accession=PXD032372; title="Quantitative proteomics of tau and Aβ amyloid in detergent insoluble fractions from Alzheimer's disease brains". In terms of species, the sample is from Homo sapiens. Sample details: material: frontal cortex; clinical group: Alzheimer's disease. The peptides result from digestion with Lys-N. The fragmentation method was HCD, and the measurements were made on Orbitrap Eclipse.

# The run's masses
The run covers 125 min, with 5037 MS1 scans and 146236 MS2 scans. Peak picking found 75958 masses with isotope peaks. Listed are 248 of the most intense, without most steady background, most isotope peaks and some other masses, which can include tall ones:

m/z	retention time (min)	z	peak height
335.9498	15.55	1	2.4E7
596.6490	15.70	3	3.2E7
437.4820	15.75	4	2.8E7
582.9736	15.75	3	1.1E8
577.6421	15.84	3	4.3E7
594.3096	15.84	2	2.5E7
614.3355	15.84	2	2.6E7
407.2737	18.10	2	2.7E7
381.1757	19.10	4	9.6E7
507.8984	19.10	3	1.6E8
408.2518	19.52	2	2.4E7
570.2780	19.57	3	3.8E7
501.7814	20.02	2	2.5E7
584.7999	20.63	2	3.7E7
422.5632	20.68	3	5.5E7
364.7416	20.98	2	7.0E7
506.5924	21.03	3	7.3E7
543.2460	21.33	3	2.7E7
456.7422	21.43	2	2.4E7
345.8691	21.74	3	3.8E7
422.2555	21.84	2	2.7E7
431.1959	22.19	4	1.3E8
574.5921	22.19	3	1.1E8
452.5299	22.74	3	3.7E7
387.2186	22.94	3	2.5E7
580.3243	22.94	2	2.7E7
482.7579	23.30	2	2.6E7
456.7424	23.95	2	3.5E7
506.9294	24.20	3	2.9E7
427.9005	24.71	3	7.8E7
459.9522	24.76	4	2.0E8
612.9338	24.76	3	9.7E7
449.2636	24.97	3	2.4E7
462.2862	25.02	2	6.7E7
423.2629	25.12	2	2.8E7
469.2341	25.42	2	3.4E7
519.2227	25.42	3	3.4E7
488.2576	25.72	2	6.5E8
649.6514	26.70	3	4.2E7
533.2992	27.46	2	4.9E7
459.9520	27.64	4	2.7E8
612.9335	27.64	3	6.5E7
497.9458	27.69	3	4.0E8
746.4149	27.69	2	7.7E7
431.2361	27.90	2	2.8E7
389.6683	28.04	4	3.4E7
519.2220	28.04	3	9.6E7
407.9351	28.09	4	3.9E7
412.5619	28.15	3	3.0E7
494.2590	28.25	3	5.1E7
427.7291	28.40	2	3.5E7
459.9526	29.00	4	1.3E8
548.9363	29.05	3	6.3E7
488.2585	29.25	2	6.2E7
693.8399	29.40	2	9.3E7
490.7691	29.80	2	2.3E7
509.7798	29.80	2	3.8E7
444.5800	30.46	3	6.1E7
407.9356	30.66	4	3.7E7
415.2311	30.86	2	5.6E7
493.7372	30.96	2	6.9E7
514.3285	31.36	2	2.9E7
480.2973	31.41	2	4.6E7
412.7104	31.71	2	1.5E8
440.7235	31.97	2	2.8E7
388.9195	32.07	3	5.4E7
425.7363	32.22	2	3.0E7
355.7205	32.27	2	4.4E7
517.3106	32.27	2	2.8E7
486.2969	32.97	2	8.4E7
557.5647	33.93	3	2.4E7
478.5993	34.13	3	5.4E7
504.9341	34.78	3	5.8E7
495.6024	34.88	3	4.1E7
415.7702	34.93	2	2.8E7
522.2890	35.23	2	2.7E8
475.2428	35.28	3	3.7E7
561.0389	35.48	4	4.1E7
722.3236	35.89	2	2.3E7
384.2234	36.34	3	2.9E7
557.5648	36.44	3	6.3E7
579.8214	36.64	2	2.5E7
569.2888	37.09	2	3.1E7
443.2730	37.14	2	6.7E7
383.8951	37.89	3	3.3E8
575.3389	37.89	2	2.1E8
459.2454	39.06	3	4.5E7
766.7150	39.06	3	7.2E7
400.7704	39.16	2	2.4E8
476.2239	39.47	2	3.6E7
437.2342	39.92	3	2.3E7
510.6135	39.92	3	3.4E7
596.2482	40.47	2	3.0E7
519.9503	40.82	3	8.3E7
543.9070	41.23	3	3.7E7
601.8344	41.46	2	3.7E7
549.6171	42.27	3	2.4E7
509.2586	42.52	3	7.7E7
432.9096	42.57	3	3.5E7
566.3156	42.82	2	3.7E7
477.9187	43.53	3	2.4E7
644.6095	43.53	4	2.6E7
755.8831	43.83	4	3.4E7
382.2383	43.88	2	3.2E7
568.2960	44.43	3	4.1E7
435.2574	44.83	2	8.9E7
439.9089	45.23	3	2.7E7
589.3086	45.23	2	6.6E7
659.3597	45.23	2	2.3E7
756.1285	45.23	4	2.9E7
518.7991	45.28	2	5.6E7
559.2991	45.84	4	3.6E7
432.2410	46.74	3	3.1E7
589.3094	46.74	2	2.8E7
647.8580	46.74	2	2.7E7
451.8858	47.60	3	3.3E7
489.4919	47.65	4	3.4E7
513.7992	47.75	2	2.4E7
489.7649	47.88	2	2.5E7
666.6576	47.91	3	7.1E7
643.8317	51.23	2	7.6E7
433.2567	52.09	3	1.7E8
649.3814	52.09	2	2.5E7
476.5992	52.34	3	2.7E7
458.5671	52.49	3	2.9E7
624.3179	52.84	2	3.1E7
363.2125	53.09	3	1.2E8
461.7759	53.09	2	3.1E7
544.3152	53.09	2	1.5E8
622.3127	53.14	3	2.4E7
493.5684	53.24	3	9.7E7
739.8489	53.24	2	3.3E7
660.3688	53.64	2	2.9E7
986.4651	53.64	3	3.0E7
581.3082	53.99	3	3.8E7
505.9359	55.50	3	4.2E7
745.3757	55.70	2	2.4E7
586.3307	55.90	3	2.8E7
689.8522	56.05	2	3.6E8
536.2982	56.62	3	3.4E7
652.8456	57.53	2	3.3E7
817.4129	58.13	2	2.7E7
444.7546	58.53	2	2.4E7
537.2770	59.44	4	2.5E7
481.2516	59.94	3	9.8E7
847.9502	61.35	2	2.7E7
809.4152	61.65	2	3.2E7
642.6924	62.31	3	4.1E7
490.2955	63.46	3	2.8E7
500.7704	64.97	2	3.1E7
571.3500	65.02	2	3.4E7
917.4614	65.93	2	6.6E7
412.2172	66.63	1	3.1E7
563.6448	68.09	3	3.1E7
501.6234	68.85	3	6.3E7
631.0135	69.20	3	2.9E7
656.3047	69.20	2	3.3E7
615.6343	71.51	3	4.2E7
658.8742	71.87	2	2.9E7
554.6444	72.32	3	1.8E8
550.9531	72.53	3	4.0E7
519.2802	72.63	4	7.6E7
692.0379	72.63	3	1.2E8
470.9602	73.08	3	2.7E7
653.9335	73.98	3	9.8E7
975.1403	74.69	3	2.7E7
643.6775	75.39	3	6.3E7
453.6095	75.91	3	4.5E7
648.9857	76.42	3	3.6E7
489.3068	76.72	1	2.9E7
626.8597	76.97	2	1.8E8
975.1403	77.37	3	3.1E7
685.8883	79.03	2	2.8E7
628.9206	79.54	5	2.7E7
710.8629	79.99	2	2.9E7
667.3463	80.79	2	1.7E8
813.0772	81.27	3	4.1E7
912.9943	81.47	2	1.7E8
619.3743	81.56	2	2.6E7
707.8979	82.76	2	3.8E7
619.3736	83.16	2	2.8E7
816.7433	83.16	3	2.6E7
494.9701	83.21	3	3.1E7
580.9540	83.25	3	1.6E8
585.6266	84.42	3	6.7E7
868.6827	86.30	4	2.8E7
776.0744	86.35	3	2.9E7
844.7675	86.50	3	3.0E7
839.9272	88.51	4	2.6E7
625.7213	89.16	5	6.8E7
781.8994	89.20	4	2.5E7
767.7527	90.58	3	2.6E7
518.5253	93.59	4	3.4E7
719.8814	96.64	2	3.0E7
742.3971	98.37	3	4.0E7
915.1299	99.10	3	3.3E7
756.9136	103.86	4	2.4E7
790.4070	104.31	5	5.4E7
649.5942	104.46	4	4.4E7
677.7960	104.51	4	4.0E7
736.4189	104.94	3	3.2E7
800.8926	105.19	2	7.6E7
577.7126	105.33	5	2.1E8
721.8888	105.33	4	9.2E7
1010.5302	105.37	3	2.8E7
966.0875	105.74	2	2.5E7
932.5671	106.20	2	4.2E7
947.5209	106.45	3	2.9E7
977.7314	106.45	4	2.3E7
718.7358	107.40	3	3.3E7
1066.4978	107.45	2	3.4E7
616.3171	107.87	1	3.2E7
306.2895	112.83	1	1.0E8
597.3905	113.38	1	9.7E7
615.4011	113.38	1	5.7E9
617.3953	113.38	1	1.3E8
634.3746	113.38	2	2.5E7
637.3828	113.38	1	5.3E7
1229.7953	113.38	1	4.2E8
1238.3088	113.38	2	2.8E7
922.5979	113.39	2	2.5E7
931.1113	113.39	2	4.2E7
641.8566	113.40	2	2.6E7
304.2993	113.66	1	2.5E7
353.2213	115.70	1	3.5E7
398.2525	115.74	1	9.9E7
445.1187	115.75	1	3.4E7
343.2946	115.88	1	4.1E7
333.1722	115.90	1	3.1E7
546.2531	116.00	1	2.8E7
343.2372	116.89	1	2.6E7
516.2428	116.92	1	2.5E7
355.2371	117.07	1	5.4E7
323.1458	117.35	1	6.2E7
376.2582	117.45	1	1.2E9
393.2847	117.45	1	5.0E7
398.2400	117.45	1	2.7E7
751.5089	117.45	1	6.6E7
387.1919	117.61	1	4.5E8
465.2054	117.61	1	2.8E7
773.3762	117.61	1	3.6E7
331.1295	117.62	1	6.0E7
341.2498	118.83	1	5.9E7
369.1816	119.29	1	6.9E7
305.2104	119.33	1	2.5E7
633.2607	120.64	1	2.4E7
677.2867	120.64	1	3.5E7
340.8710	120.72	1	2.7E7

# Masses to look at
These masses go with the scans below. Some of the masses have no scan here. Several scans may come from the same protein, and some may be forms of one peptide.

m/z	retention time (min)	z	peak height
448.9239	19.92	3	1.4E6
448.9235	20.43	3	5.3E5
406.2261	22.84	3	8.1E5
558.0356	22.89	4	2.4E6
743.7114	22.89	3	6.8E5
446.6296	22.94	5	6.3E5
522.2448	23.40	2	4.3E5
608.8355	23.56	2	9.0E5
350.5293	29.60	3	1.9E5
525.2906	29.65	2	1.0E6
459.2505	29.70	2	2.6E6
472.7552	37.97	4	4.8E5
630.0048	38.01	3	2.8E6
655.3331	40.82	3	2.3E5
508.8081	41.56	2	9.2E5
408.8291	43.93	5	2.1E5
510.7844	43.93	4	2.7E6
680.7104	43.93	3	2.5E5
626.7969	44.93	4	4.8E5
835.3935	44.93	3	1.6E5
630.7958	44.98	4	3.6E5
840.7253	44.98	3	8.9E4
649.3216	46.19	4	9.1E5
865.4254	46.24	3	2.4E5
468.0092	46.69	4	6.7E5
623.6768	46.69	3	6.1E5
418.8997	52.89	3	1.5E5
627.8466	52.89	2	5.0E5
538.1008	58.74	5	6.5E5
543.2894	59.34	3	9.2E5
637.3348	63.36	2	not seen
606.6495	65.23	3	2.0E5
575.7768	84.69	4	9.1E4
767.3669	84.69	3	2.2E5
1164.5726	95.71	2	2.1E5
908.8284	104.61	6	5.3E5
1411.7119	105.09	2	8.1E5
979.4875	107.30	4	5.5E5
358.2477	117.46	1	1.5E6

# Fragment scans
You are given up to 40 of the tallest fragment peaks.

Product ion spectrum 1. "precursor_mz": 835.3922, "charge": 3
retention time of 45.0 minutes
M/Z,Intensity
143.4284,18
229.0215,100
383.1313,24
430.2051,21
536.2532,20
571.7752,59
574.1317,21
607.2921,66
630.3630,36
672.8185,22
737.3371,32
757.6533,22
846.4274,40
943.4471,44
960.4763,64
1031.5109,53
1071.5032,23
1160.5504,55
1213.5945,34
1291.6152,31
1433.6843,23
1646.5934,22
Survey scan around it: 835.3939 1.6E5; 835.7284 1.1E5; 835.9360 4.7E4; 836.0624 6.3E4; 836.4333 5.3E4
Proposed peptide: KEEREAEAQAAMEANSEGSLTRP
Confidence: 90%
Other contenders: none close
From: Complexin-1 (CPLX1, O14810)
Fragment ions:
630.36 y6
846.43 y8
960.48 y9
1031.51 y10
1160.55 y11
1291.62 y12
1433.68 y14
943.45 b8
1071.50 b9
536.25 b9²⁺
571.78 b10²⁺
1213.59 b11
607.29 b11²⁺
672.82 b12²⁺
737.34 b13²⁺

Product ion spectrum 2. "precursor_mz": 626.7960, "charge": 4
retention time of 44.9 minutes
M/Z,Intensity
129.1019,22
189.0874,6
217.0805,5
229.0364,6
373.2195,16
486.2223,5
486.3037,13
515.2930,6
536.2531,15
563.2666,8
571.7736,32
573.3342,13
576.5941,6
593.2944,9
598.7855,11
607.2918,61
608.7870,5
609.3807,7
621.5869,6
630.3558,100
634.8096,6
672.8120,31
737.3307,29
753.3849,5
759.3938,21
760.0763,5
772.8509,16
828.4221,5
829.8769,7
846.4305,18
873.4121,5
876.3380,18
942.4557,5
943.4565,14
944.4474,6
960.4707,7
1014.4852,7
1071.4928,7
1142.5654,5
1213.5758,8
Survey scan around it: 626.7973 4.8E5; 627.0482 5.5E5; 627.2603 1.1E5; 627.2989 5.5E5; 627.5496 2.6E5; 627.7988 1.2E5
The same neutral mass as scan 1, at another charge and at about the same time. The peaks in common include scan 1's b10²⁺, b11, b11²⁺, b12²⁺, b13²⁺, y6, y8 and y9.
Proposed peptide: KEEREAEAQAAMEANSEGSLTRP
Confidence: 99%
Other contenders: none close
From: Complexin-1 (CPLX1, O14810)
Fragment ions:
373.22 y3
486.30 y4
573.33 y5
630.36 y6
759.39 y7
846.43 y8
960.47 y9
943.46 b8
1071.49 b9
536.25 b9²⁺
571.77 b10²⁺
1213.58 b11
607.29 b11²⁺
672.81 b12²⁺
737.33 b13²⁺
772.85 b14²⁺
829.88 b15²⁺
828.42 y8-H2O
942.46 y9-H2O
1014.49 y10-NH3
563.27 b10-NH3²⁺
598.79 b11-NH3²⁺
189.09 int(SE-CO)
217.08 int(SE)

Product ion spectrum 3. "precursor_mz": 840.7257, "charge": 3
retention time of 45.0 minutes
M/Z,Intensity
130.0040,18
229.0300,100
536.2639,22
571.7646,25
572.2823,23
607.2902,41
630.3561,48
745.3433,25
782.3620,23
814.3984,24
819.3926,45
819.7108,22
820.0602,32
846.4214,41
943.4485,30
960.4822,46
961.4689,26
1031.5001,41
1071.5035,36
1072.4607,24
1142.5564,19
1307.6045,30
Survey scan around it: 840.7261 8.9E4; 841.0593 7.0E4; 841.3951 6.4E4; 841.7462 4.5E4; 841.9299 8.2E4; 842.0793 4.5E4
Compared with scan 2, the neutral mass is about 16.00 Da heavier. Shared peaks include that scan's b8, b9, b9²⁺, b10²⁺, b11²⁺, y6, y8 and y9. Shifted by that mass, divided by the ion's charge: scan 2's b13²⁺ to 745.34.
Proposed peptide: KEEREAEAQAAM[Oxidation]EANSEGSLTRP
Confidence: 90%
Other contenders: none close
From: Complexin-1 (CPLX1, O14810)
Fragment ions:
630.36 y6
846.42 y8
960.48 y9
1031.50 y10
1307.60 y12
943.45 b8
1071.50 b9
536.26 b9²⁺
1142.56 b10
571.76 b10²⁺
607.29 b11²⁺
745.34 b13²⁺
819.39 prec-CH4SO³⁺

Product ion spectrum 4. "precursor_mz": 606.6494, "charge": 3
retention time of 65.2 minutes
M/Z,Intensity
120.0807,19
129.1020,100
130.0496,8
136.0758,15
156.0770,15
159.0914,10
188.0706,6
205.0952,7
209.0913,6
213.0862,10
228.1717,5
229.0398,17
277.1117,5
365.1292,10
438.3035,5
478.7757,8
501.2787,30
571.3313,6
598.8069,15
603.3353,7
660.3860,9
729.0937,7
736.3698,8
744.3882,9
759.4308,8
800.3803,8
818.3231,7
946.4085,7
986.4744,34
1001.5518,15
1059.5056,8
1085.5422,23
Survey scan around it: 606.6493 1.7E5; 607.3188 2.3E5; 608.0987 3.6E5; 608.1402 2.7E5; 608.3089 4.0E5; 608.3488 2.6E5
Proposed peptide: KAFALEVIKSTHQC[Carbamidomethyl]W
Confidence: 90%
Other contenders: none close
From: Inorganic pyrophosphatase 2, mitochondrial (PPA2, Q9H2U2)
Fragment ions:
205.10 y1
365.13 y2
818.32 y6
946.41 y7
1059.51 y8
736.37 y12²⁺
759.43 b7
120.08 immonium F
159.09 immonium W

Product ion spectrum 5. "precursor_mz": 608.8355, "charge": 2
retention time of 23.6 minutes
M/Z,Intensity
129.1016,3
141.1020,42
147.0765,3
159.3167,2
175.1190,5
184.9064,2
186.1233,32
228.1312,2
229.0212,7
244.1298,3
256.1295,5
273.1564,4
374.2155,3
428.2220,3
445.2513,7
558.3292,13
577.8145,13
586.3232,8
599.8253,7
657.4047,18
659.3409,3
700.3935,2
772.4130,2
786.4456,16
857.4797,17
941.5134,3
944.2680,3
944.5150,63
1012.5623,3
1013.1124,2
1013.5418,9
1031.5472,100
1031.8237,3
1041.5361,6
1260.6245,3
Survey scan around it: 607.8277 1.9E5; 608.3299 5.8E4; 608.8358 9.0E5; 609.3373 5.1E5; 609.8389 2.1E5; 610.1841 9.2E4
Proposed peptide: [Carbamidomethyl]-KSSAEVIAQAR
Confidence: 60%
Other contenders: K[Carbamidomethyl]SSAEVIAQAR, 30%
From: Dihydropyrimidinase-related protein 2 (DPYSL2, Q16555)
Fragment ions (best match):
175.12 y1
374.22 y3
445.25 y4
558.33 y5
657.40 y6
786.45 y7
857.48 y8
944.52 y9
1031.55 y10
186.12 b1
273.16 b2
659.34 b6
772.41 b7
428.22 y4-NH3
1013.54 y10-H2O
256.13 b2-NH3
599.83 prec-H2O²⁺

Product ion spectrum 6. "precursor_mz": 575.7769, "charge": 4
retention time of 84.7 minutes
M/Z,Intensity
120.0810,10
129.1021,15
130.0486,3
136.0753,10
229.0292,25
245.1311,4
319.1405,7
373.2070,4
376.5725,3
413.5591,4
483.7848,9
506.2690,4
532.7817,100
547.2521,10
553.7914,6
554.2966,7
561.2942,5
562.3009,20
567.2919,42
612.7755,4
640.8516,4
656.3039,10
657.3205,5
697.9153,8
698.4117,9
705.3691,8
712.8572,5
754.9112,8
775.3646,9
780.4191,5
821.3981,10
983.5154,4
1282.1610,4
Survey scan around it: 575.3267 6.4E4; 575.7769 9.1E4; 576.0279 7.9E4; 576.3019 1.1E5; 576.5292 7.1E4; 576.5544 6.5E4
Proposed peptide: KYDVGGGERFDSLTDLVEHY
Confidence: 90%
Other contenders: none close
From: Tyrosine-protein phosphatase non-receptor type 11 (PTPN11, Q06124)
Fragment ions:
319.14 y2
547.25 y4
775.36 y6
506.27 b4
656.30 b12²⁺
120.08 immonium F
136.08 immonium Y

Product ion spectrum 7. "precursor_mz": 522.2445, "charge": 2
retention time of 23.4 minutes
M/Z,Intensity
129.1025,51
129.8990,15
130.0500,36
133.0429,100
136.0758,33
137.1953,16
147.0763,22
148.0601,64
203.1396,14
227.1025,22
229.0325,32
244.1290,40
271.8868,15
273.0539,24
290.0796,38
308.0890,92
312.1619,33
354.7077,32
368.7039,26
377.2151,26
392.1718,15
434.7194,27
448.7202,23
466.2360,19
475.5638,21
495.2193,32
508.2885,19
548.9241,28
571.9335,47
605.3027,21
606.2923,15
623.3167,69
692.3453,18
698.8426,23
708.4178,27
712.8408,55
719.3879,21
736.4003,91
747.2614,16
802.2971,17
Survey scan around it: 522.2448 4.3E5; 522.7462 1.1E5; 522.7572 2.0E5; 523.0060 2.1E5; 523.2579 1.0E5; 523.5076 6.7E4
Proposed peptide: KLHEDLC[Carbamidomethyl]E
Confidence: 99%
Other contenders: none close
From: Leucine-rich repeat-containing protein 47 (LRRC47, Q8N1G4)
Fragment ions:
148.06 y1
308.09 y2
508.29 b4
623.32 b5
312.16 b5²⁺
736.40 b6
368.70 b6²⁺
448.72 b7²⁺
130.05 y1-H2O
290.08 y2-H2O
605.30 b5-H2O
606.29 b5-NH3
495.22 int(LHED)
133.04 immonium C(cam)

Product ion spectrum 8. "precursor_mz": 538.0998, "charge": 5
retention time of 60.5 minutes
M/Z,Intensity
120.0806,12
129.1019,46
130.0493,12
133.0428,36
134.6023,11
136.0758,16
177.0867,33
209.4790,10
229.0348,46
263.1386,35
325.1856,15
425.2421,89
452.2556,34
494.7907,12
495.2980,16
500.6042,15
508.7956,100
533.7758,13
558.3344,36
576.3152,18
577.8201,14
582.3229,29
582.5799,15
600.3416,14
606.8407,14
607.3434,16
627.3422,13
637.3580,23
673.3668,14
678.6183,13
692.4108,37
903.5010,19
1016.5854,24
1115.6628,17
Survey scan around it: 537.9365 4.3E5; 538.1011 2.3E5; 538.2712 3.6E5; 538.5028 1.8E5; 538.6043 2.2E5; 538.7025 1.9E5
Proposed peptide: not identified

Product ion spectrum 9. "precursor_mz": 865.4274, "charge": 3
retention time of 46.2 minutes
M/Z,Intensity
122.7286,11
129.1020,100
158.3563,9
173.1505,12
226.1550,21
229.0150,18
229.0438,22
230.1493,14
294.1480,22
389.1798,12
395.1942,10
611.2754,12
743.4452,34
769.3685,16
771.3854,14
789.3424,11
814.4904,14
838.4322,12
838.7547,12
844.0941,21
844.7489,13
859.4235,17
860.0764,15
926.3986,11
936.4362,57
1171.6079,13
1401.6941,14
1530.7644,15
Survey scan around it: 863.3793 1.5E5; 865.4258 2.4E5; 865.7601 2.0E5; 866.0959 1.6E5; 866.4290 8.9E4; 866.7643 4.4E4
Proposed peptide: KPYQLIAQDNETEKPIDSETKM[Oxidation]
Confidence: 99%
Other contenders: none close
From: Excitatory amino acid transporter 1 (SLC1A3, P43003)
Fragment ions:
294.15 y2
395.19 y3
611.28 y5
936.44 y8
769.37 y13²⁺
226.16 b2
743.45 b6
814.49 b7
1171.61 b10
1401.69 b12
1530.76 b13
230.15 y2-CH4SO
844.09 prec-CH4SO³⁺
859.42 prec-H2O³⁺
389.18 int(PYQ)

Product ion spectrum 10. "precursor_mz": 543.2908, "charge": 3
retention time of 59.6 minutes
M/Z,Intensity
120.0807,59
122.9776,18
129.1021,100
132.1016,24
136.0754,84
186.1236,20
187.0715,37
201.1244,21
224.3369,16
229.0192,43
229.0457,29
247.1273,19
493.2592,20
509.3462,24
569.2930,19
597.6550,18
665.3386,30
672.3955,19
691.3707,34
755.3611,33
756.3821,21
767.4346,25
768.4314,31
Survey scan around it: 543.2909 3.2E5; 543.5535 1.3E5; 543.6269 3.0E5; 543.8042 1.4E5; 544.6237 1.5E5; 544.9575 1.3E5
Proposed peptide: KGPLLYC[Carbamidomethyl]ARPPQDL
Confidence: 90%
Other contenders: none close
From: Leucine-rich repeat-containing protein 47 (LRRC47, Q8N1G4)
Fragment ions:
132.10 y1
247.13 y2
569.29 y5
186.12 b2
509.35 b5
672.40 b6
691.37 b12²⁺
136.08 immonium Y

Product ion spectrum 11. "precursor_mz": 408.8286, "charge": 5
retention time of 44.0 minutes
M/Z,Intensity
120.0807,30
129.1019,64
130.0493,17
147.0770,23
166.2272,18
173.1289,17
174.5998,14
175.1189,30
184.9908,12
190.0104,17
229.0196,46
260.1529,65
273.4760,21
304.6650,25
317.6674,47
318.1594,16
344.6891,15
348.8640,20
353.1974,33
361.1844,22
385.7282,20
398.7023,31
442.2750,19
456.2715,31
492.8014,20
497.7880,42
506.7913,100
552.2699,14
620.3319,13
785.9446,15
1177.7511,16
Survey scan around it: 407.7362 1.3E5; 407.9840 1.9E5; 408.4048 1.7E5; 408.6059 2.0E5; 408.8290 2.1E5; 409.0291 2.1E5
Proposed peptide: KIGRIEDVTPIPSDSTRR
Confidence: 90%
Other contenders: none close
From: Small ribosomal subunit protein uS11 (RPS14, P62263)
Fragment ions:
175.12 y1
260.15 y4²⁺
317.67 y5²⁺
361.18 y6²⁺
273.48 y7³⁺
456.27 b8²⁺
506.79 b9²⁺
497.79 b9-H2O²⁺

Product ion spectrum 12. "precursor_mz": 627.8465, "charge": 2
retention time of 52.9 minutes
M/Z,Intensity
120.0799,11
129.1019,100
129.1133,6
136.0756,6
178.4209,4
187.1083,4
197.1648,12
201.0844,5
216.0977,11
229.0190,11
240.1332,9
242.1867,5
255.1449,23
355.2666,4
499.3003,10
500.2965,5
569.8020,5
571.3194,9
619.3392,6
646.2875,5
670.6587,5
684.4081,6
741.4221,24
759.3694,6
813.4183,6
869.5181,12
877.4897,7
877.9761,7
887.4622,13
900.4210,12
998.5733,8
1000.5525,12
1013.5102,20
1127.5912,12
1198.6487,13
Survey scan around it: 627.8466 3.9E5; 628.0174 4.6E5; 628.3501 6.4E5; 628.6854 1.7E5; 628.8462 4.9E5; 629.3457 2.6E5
Proposed peptide: KILSC[Carbamidomethyl]GEVIHV
Confidence: 90%
Other contenders: none close
From: Inorganic pyrophosphatase 2, mitochondrial (PPA2, Q9H2U2)
Fragment ions:
255.14 y2
900.42 y8
1013.51 y9
242.19 b2
355.27 b3
887.46 b8
1000.55 b9
619.34 prec-NH3²⁺
Probable co-eluting peptide: KSQVQIAEEKLEGRVAP/3 at m/z 628.02, with y2 187.11, y5 499.30, b5 571.32, b6 684.41, y7 741.42, y8 869.52, y11 1198.65

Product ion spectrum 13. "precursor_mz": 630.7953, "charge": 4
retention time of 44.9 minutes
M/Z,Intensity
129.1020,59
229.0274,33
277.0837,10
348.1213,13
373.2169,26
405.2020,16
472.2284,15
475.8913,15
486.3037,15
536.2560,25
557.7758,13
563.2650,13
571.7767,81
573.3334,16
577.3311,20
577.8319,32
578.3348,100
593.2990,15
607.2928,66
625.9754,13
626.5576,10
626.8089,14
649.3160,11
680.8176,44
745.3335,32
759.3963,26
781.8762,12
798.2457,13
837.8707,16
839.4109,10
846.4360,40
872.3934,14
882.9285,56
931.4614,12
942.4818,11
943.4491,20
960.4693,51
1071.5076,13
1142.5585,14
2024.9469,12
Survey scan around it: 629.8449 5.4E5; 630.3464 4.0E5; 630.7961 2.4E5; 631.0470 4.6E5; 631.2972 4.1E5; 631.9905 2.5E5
The same neutral mass as scan 3, in a different charge state and at about the same time. The peaks in common include that scan's b9, b9²⁺, b10, b10²⁺, b11²⁺, b13²⁺, y8 and y9.
Proposed peptide: KEEREAEAQAAM[Oxidation]EANSEGSLTRP
Confidence: 99%
Other contenders: none close
From: Complexin-1 (CPLX1, O14810)
Fragment ions:
373.22 y3
486.30 y4
573.33 y5
759.40 y7
846.44 y8
960.47 y9
943.45 b8
472.23 b8²⁺
1071.51 b9
536.26 b9²⁺
1142.56 b10
571.78 b10²⁺
607.29 b11²⁺
405.20 b11³⁺
680.82 b12²⁺
745.33 b13²⁺
837.87 b15²⁺
942.48 y9-H2O
563.27 b10-NH3²⁺
872.39 b16-H2O²⁺
277.08 int(M[Oxidation]E)
348.12 int(AM[Oxidation]E)

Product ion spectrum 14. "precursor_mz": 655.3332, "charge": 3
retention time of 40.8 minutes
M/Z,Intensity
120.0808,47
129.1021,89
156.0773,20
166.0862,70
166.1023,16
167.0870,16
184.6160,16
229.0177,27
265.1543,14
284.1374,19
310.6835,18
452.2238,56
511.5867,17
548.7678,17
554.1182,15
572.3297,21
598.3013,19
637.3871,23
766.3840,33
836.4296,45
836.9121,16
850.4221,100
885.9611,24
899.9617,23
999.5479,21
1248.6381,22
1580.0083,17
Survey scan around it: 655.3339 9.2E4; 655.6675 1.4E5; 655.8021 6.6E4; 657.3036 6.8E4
Proposed peptide: KEGHPVTSEPSRPEPAVF
Confidence: 90%
Other contenders: none close
From: Thiosulfate sulfurtransferase (TST, Q16762)
Fragment ions:
166.09 y1
265.15 y2
452.22 b4
836.43 b8
766.38 b14²⁺
850.42 b16²⁺
899.96 b17²⁺
120.08 immonium F

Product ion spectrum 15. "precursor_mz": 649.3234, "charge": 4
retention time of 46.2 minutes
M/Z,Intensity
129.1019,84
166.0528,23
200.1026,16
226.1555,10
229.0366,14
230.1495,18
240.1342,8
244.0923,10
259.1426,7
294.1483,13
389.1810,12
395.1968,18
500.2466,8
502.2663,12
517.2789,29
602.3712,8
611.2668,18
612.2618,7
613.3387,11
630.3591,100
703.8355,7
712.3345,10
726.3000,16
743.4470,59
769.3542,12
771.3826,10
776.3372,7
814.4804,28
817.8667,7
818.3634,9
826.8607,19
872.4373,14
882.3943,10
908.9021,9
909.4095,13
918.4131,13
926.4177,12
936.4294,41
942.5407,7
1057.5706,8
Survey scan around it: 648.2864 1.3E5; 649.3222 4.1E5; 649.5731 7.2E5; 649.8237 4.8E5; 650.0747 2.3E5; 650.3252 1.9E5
The same neutral mass as scan 9, in a different charge state and at about the same time. Shared peaks include that scan's b2, b6, b7, y2, y3, y5, y8 and y13²⁺.
Proposed peptide: KPYQLIAQDNETEKPIDSETKM[Oxidation]
Confidence: 99%
Other contenders: none close
From: Excitatory amino acid transporter 1 (SLC1A3, P43003)
Fragment ions:
166.05 y1
294.15 y2
395.20 y3
611.27 y5
726.30 y6
936.43 y8
712.33 y12²⁺
769.35 y13²⁺
826.86 y14²⁺
926.42 y16²⁺
226.16 b2
517.28 b4
259.14 b4²⁺
630.36 b5
743.45 b6
814.48 b7
942.54 b8
1057.57 b9
230.15 y2-CH4SO
872.44 y8-CH4SO
918.41 y8-H2O
817.87 y14-H2O²⁺
818.36 y14-NH3²⁺
882.39 y15-NH3²⁺
500.25 b4-NH3
613.34 b5-NH3
200.10 int(AQ)
244.09 int(QD)
389.18 int(PYQ)
502.27 int(PYQL)

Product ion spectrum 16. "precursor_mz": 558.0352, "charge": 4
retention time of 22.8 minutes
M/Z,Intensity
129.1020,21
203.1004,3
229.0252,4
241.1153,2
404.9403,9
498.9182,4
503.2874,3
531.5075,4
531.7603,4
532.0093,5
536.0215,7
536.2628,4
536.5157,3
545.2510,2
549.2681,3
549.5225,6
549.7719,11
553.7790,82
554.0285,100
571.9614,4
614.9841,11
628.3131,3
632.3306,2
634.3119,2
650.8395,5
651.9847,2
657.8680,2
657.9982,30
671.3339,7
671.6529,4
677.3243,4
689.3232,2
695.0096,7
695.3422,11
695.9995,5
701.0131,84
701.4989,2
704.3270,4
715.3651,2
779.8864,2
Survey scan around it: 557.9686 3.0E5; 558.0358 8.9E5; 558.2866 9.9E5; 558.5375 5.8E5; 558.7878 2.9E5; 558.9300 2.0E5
Proposed peptide: KEEERQEALRQAEEERKA
Confidence: 99%
Other contenders: none close
From: Complexin-1 (CPLX1, O14810)
Fragment ions:
503.29 y4
632.33 y5
650.84 y11²⁺
715.37 y12²⁺
571.96 y14³⁺
614.98 y15³⁺
658.00 y16³⁺
701.01 y17³⁺
671.33 b16³⁺
549.77 y9-H2O²⁺
241.12 b2-NH3
553.78 prec-NH3⁴⁺
554.03 prec-NH3⁴⁺ 13C

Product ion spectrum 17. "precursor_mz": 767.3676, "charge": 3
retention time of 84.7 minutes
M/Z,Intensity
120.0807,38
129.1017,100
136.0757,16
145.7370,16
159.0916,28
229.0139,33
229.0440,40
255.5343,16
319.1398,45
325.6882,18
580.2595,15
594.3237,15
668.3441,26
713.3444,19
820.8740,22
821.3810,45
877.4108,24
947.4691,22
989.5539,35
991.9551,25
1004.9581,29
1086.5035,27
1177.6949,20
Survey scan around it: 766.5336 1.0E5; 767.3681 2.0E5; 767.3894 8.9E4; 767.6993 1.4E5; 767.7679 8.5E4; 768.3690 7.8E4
Proposed peptide: KYDVGGGERFDSLTDLVEHY
Confidence: 90%
Other contenders: none close
From: Tyrosine-protein phosphatase non-receptor type 11 (PTPN11, Q06124)
Fragment ions:
319.14 y2
947.47 y17²⁺
1004.96 y18²⁺
1086.50 y19²⁺
820.87 b15²⁺
877.41 b16²⁺
120.08 immonium F
136.08 immonium Y

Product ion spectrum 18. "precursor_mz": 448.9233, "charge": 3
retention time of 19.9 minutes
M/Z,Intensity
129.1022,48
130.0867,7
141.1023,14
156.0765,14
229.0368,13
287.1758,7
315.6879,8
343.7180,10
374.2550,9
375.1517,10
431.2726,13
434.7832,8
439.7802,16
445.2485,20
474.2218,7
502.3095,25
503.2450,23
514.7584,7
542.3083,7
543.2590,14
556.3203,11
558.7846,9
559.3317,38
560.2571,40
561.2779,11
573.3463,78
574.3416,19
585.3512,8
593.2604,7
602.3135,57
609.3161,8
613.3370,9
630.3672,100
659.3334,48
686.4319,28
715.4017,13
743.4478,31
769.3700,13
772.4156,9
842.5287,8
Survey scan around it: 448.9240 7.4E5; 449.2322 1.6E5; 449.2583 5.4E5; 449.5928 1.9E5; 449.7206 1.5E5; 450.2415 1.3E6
Proposed peptide: KSSAEVIAQARK[Carbamidomethyl]
Confidence: 35%
Other contenders: something unlisted, 65%
From: Dihydropyrimidinase-related protein 2 (DPYSL2, Q16555), if the peptide is right
Fragment ions:
431.27 y3
559.33 y4
630.37 y5
315.69 y5²⁺
743.45 y6
842.53 y7
503.25 b5
602.31 b6
715.40 b7
542.31 y4-NH3
613.34 y5-NH3
556.32 y10-H2O²⁺
375.15 int(SSAE)

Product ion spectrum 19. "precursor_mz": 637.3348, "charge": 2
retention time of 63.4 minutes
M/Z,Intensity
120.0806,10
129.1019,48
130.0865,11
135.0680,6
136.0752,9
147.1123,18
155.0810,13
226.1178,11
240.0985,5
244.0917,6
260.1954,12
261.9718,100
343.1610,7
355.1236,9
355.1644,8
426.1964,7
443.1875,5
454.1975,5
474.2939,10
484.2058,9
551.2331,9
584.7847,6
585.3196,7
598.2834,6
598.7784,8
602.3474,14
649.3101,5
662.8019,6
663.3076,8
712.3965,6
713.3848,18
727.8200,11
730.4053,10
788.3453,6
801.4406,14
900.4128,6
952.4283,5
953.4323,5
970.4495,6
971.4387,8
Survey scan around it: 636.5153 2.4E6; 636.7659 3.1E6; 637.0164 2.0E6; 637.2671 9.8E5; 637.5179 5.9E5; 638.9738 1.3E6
Proposed peptide: unknown

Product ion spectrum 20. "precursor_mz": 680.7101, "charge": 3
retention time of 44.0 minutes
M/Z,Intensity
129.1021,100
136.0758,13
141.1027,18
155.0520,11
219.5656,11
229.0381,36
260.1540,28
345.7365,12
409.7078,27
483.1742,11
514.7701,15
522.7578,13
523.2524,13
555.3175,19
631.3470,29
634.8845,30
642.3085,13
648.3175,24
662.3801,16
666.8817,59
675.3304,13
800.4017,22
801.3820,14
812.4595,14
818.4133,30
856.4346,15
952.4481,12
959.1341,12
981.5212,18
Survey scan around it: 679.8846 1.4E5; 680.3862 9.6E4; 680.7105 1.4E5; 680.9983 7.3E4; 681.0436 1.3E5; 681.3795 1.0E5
Proposed peptide: KIGRIEDVTPIPSDSTRR
Confidence: 90%
Other contenders: none close
From: Small ribosomal subunit protein uS11 (RPS14, P62263)
Fragment ions:
260.15 y4²⁺
818.41 y7
409.71 y7²⁺
514.77 y9²⁺
812.46 b7
555.32 b10²⁺
800.40 y7-H2O
801.38 y7-NH3
141.10 b3-H2O²⁺

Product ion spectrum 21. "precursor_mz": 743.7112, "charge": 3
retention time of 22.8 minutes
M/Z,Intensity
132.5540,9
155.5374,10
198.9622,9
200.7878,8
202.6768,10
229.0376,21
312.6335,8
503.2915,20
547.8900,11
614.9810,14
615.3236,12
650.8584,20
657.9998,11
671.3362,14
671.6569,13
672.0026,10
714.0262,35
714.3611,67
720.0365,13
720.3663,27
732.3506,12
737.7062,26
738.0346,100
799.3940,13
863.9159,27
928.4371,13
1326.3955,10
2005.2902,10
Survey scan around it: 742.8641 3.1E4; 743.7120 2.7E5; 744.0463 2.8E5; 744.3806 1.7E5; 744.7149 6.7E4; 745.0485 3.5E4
Same neutral mass as scan 16, in a different charge state and at about the same time. Shared peaks include scan 16's y4, y15³⁺ and y16³⁺.
Proposed peptide: KEEERQEALRQAEEERKA
Confidence: 90%
Other contenders: none close
From: Complexin-1 (CPLX1, O14810)
Fragment ions:
503.29 y4
615.32 y10²⁺
614.98 y15³⁺
658.00 y16³⁺
799.39 b13²⁺
863.92 b14²⁺
928.44 b15²⁺
737.71 prec-H2O³⁺
738.03 prec-NH3³⁺

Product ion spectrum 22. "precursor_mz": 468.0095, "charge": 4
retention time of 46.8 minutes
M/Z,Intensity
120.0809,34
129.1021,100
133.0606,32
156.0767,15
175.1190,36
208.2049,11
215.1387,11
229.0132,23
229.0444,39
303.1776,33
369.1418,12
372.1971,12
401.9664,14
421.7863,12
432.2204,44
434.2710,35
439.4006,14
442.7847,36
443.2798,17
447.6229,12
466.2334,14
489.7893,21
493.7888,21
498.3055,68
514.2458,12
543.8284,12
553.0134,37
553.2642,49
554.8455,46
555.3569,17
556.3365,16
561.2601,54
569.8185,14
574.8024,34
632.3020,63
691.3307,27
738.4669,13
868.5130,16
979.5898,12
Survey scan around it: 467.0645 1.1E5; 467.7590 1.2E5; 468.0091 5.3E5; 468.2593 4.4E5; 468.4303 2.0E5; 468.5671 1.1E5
Proposed peptide: KELVRQLQLEAEEQR
Confidence: 99%
Other contenders: none close
From: Leucine-rich repeat-containing protein 47 (LRRC47, Q8N1G4)
Fragment ions:
175.12 y1
303.18 y2
432.22 y3
561.26 y4
632.30 y5
434.27 b7²⁺
498.31 b8²⁺
554.85 b9²⁺
489.79 b8-NH3²⁺

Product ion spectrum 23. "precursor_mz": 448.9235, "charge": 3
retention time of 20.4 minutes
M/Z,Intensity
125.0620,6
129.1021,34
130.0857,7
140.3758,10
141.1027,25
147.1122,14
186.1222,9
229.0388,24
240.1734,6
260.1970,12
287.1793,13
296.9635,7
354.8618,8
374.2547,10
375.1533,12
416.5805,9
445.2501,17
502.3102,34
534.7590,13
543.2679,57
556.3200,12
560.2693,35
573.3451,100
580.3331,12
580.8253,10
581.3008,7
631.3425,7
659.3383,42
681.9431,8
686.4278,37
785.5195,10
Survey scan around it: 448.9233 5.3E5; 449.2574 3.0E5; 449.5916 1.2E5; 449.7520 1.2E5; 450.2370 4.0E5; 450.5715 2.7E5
Proposed peptide: [Carbamidomethyl]-KSSAEVIAQARK
Confidence: 60%
Other contenders: K[Carbamidomethyl]SSAEVIAQARK, 25%; something unlisted, 15%
From: Dihydropyrimidinase-related protein 2 (DPYSL2, Q16555)
Fragment ions (best match):
147.11 y1
374.25 y3
502.31 y4
573.35 y5
287.18 y5²⁺
686.43 y6
580.33 y11²⁺
186.12 b1
560.27 b5
659.34 b6
129.10 y1-H2O
130.09 y1-NH3
556.32 y5-NH3
631.34 a6
375.15 int(SSAE)

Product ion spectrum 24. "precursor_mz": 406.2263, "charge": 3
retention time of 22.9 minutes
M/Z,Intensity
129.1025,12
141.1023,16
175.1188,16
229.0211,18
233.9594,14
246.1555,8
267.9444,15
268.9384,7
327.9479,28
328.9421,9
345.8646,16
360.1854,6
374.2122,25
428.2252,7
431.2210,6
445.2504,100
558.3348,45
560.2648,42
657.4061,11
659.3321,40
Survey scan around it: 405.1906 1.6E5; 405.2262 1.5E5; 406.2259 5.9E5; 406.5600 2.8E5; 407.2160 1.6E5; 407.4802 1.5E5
Proposed peptide: [Carbamidomethyl]-KSSAEVIAQAR
Confidence: 50%
Other contenders: K[Carbamidomethyl]SSAEVIAQAR, 15%; something unlisted, 35%
From: Dihydropyrimidinase-related protein 2 (DPYSL2, Q16555), if the peptide is right
Fragment ions (best match):
175.12 y1
246.16 y2
374.21 y3
445.25 y4
558.33 y5
657.41 y6
360.19 b3
431.22 b4
560.26 b5
659.33 b6
428.23 y4-NH3

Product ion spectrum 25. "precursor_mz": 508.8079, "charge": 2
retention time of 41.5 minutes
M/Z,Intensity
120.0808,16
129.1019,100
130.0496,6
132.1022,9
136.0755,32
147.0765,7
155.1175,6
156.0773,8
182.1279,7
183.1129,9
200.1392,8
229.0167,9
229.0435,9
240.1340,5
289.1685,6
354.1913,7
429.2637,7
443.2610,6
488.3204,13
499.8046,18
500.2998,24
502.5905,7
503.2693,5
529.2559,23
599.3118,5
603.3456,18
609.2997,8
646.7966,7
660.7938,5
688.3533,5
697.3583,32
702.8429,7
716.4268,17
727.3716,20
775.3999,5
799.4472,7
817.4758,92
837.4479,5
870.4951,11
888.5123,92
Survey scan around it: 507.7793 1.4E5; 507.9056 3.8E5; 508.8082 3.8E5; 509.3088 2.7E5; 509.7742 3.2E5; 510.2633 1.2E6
Proposed peptide: KATLDRSLL
Confidence: 99%
Other contenders: none close
From: Thiosulfate sulfurtransferase (TST, Q16762)
Fragment ions:
132.10 y1
488.32 y4
603.35 y5
716.43 y6
817.48 y7
888.51 y8
200.14 b2
443.26 b8²⁺
870.50 y8-H2O
182.13 b2-H2O
183.11 b2-NH3
499.80 prec-H2O²⁺
500.30 prec-NH3²⁺

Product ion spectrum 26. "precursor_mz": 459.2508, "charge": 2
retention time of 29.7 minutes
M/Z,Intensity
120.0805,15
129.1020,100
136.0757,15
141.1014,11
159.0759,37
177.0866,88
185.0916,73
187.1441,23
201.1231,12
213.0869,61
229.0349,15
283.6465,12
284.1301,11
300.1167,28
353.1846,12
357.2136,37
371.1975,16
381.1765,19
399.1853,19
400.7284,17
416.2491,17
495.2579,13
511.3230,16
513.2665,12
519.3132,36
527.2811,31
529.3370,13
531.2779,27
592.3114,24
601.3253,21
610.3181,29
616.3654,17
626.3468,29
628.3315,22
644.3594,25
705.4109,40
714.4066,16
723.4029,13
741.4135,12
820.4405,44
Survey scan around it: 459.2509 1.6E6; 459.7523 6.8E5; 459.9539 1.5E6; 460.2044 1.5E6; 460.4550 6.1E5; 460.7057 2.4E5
Proposed peptide: PDSVKTISA
Confidence: 99%
Other contenders: none close
From: Dihydropyrimidinase-related protein 2 (DPYSL2, Q16555)
Fragment ions:
177.09 y2
519.31 y5
705.41 y7
820.44 y8
213.09 b2
300.12 b3
399.19 b4
527.28 b5
628.33 b6
741.41 b7
159.08 y2-H2O
381.18 b4-H2O
610.32 b6-H2O
723.40 b7-H2O
185.09 a2
201.12 int(IS)
416.25 int(SVKT)

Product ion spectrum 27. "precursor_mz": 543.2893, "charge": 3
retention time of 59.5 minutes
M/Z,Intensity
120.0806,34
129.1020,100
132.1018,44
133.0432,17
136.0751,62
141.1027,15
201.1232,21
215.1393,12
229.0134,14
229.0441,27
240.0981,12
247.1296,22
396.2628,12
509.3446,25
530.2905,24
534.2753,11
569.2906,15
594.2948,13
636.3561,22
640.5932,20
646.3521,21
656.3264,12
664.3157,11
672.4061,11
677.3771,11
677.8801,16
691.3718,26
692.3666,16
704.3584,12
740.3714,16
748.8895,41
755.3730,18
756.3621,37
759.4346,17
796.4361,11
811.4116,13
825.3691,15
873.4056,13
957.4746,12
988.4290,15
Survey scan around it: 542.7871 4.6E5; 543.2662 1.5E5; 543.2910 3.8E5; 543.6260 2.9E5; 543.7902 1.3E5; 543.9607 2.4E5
The same precursor as scan 10 and at about the same time. Recurring here: that scan's b5, b6, b12²⁺, y1, y2 and y5.
Proposed peptide: KGPLLYC[Carbamidomethyl]ARPPQDL
Confidence: 99%
Other contenders: none close
From: Leucine-rich repeat-containing protein 47 (LRRC47, Q8N1G4)
Fragment ions:
132.10 y1
247.13 y2
569.29 y5
796.44 y7
396.26 b4
509.34 b5
672.41 b6
530.29 b9²⁺
691.37 b12²⁺
748.89 b13²⁺
740.37 b13-NH3²⁺
133.04 immonium C(cam)
136.08 immonium Y

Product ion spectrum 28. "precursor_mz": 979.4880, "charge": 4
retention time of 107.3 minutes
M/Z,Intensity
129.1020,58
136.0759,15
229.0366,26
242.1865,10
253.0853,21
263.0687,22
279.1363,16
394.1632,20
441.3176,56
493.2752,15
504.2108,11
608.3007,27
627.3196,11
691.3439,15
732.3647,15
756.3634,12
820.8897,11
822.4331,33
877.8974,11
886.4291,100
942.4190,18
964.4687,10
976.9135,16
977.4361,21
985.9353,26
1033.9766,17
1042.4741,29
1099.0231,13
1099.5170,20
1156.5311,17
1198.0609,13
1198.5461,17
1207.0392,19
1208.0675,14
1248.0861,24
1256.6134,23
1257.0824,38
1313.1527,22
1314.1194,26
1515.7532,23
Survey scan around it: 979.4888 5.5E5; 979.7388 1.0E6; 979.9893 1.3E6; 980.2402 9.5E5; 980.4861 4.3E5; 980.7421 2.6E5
Proposed peptide: KKAIPPGC[Carbamidomethyl]GDEVEEEDESILDTVIKYLPGPLQDM[Oxidation]L
Confidence: 90%
Other contenders: none close
From: Complexin-1 (CPLX1, O14810)
Fragment ions:
279.14 y2
394.16 y3
732.36 y6
886.43 y8
129.10 b2²⁺
441.32 b4
691.34 b13²⁺
877.90 b16²⁺
942.42 b17²⁺
985.94 b18²⁺
1042.47 b19²⁺
1099.02 b20²⁺
1156.53 b21²⁺
1207.04 b22²⁺
504.21 y4-H2O
822.43 y8-CH4SO
1033.98 b19-NH3²⁺
1198.06 b22-H2O²⁺
1198.55 b22-NH3²⁺
1248.09 b23-NH3²⁺
242.19 int(IK)
263.07 int(DM[Oxidation])
493.28 int(PGPLQ)
608.30 int(PGPLQD)
136.08 immonium Y
1099.52 b20²⁺ 13C

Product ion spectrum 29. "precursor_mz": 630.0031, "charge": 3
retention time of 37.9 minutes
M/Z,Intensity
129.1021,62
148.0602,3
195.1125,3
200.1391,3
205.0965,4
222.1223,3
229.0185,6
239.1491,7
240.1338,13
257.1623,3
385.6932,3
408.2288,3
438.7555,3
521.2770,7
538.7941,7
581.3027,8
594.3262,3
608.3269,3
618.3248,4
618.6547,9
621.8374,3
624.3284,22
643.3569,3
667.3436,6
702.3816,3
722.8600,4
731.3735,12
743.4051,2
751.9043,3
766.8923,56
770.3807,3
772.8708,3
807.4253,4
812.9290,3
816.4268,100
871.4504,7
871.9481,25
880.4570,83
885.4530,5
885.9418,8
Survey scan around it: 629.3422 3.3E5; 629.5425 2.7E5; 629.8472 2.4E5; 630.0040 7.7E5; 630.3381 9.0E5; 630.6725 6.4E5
Proposed peptide: KQVAQQEAERARFVVE
Confidence: 99%
Other contenders: none close
From: Prohibitin 1 (PHB1, P35232)
Fragment ions:
148.06 y1
438.76 y7²⁺
538.79 y9²⁺
667.34 y11²⁺
731.37 y12²⁺
766.89 y13²⁺
816.43 y14²⁺
880.46 y15²⁺
257.16 b2
722.86 y12-NH3²⁺
807.43 y14-H2O²⁺
871.45 y15-H2O²⁺
871.95 y15-NH3²⁺
239.15 b2-H2O
240.13 b2-NH3
812.93 b14-NH3²⁺
624.33 prec-NH3³⁺

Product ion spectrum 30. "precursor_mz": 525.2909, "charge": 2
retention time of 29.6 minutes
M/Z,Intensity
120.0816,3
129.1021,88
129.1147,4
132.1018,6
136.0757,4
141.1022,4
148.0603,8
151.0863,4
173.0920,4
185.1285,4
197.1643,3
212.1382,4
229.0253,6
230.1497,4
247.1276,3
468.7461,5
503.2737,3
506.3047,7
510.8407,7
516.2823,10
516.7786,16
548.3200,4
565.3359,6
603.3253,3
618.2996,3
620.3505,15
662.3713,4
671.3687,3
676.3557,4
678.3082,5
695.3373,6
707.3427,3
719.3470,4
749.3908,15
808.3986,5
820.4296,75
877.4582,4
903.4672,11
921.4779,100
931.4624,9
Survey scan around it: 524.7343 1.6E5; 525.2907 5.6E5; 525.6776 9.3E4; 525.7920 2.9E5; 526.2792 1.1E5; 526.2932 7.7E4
Proposed peptide: KTYLNPWK
Confidence: 90%
Other contenders: KTAENFRAL, 5%
From: Serine/threonine-protein kinase Chk1 (CHEK1, O14757)
Fragment ions (best match):
820.43 y6
921.48 y7
230.15 b2
506.30 b4
620.35 b5
903.47 b7
129.10 y1-H2O
212.14 b2-H2O
516.28 prec-H2O²⁺
516.78 prec-NH3²⁺
136.08 immonium Y

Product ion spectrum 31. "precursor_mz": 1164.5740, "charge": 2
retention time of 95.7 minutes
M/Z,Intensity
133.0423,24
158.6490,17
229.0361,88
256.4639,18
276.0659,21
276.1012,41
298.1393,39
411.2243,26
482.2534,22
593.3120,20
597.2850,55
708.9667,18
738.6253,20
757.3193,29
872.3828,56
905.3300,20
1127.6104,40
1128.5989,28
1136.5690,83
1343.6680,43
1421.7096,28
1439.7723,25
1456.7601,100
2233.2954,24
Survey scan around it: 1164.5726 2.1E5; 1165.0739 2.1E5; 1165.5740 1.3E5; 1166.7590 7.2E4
Proposed peptide: KTLDLSNNQLSEIPAELADC[Carbamidomethyl]P
Confidence: 60%
Other contenders: something unlisted, 40%
From: Leucine-rich repeat-containing protein 47 (LRRC47, Q8N1G4), if the peptide is right
Fragment ions:
276.10 y2
872.38 y8
1127.61 b10
1343.67 b12
1456.76 b13
757.32 y7-H2O
298.14 int(PAE)
411.22 int(EIPA)
597.29 int(PAELAD)
133.04 immonium C(cam)

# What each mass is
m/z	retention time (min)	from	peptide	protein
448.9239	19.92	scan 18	KSSAEVIAQARK[Carbamidomethyl] (only a guess)	DPYSL2, if the peptide is right
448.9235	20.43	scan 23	[Carbamidomethyl]-KSSAEVIAQARK (site uncertain)	DPYSL2
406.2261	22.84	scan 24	[Carbamidomethyl]-KSSAEVIAQAR (only a guess)	DPYSL2, if the peptide is right
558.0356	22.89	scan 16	KEEERQEALRQAEEERKA	CPLX1
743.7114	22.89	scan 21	KEEERQEALRQAEEERKA	CPLX1
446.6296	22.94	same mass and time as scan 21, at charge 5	KEEERQEALRQAEEERKA	CPLX1
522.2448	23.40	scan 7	KLHEDLC[Carbamidomethyl]E	LRRC47
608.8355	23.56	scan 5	[Carbamidomethyl]-KSSAEVIAQAR (site uncertain)	DPYSL2
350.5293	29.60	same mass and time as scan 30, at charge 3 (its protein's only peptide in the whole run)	KTYLNPWK	CHEK1 (rests on one peptide)
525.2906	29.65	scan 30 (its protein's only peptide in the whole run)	KTYLNPWK	CHEK1 (rests on one peptide)
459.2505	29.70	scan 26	PDSVKTISA	DPYSL2
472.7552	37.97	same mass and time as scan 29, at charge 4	KQVAQQEAERARFVVE	PHB1
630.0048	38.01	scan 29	KQVAQQEAERARFVVE	PHB1
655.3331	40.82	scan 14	KEGHPVTSEPSRPEPAVF	TST
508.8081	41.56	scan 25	KATLDRSLL	TST
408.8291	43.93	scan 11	KIGRIEDVTPIPSDSTRR	RPS14
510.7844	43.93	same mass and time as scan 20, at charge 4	KIGRIEDVTPIPSDSTRR	RPS14
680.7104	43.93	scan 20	KIGRIEDVTPIPSDSTRR	RPS14
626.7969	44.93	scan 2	KEEREAEAQAAMEANSEGSLTRP	CPLX1
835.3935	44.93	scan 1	KEEREAEAQAAMEANSEGSLTRP	CPLX1
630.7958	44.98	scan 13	KEEREAEAQAAM[Oxidation]EANSEGSLTRP	CPLX1
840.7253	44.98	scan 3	KEEREAEAQAAM[Oxidation]EANSEGSLTRP	CPLX1
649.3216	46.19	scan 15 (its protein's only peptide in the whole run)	KPYQLIAQDNETEKPIDSETKM[Oxidation]	SLC1A3 (rests on one peptide)
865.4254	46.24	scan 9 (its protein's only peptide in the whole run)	KPYQLIAQDNETEKPIDSETKM[Oxidation]	SLC1A3 (rests on one peptide)
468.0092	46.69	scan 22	KELVRQLQLEAEEQR	LRRC47
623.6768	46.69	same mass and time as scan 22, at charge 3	KELVRQLQLEAEEQR	LRRC47
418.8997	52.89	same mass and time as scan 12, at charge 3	KILSC[Carbamidomethyl]GEVIHV	PPA2
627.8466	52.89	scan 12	KILSC[Carbamidomethyl]GEVIHV	PPA2
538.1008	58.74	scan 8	unlabelled	-
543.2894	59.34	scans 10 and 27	KGPLLYC[Carbamidomethyl]ARPPQDL	LRRC47
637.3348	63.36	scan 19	unlabelled	-
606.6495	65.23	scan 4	KAFALEVIKSTHQC[Carbamidomethyl]W	PPA2
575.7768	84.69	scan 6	KYDVGGGERFDSLTDLVEHY	PTPN11
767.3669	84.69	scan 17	KYDVGGGERFDSLTDLVEHY	PTPN11
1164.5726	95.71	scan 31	KTLDLSNNQLSEIPAELADC[Carbamidomethyl]P (uncertain)	LRRC47, if the peptide is right
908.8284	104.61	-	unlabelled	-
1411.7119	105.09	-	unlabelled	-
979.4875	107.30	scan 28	KKAIPPGC[Carbamidomethyl]GDEVEEEDESILDTVIKYLPGPLQDM[Oxidation]L	CPLX1
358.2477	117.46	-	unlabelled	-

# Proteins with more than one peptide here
- Scans 1, 2, 3, 13, 16, 21 and 28: 3 peptides of Complexin-1 (CPLX1, O14810). These scans cover residues 33-50 and 75-132 of its 134 residues.
- Scans 4 and 12: 2 peptides of Inorganic pyrophosphatase 2, mitochondrial (PPA2, Q9H2U2). These scans cover residues 176-186 and 261-275 of its 334 residues.
- Scans 5, 23 and 26: 3 peptides of Dihydropyrimidinase-related protein 2 (DPYSL2, Q16555). These scans cover residues 258-269 and 414-422 of its 572 residues. Scans 18 and 24 may belong here too.
- Scans 7, 10, 22 and 27: 3 peptides of Leucine-rich repeat-containing protein 47 (LRRC47, Q8N1G4). These scans cover residues 361-368, 384-397 and 410-424 of its 583 residues. Scan 31 may belong here too.
- Scans 14 and 25: 2 peptides of Thiosulfate sulfurtransferase (TST, Q16762). These scans cover residues 136-162 of its 297 residues.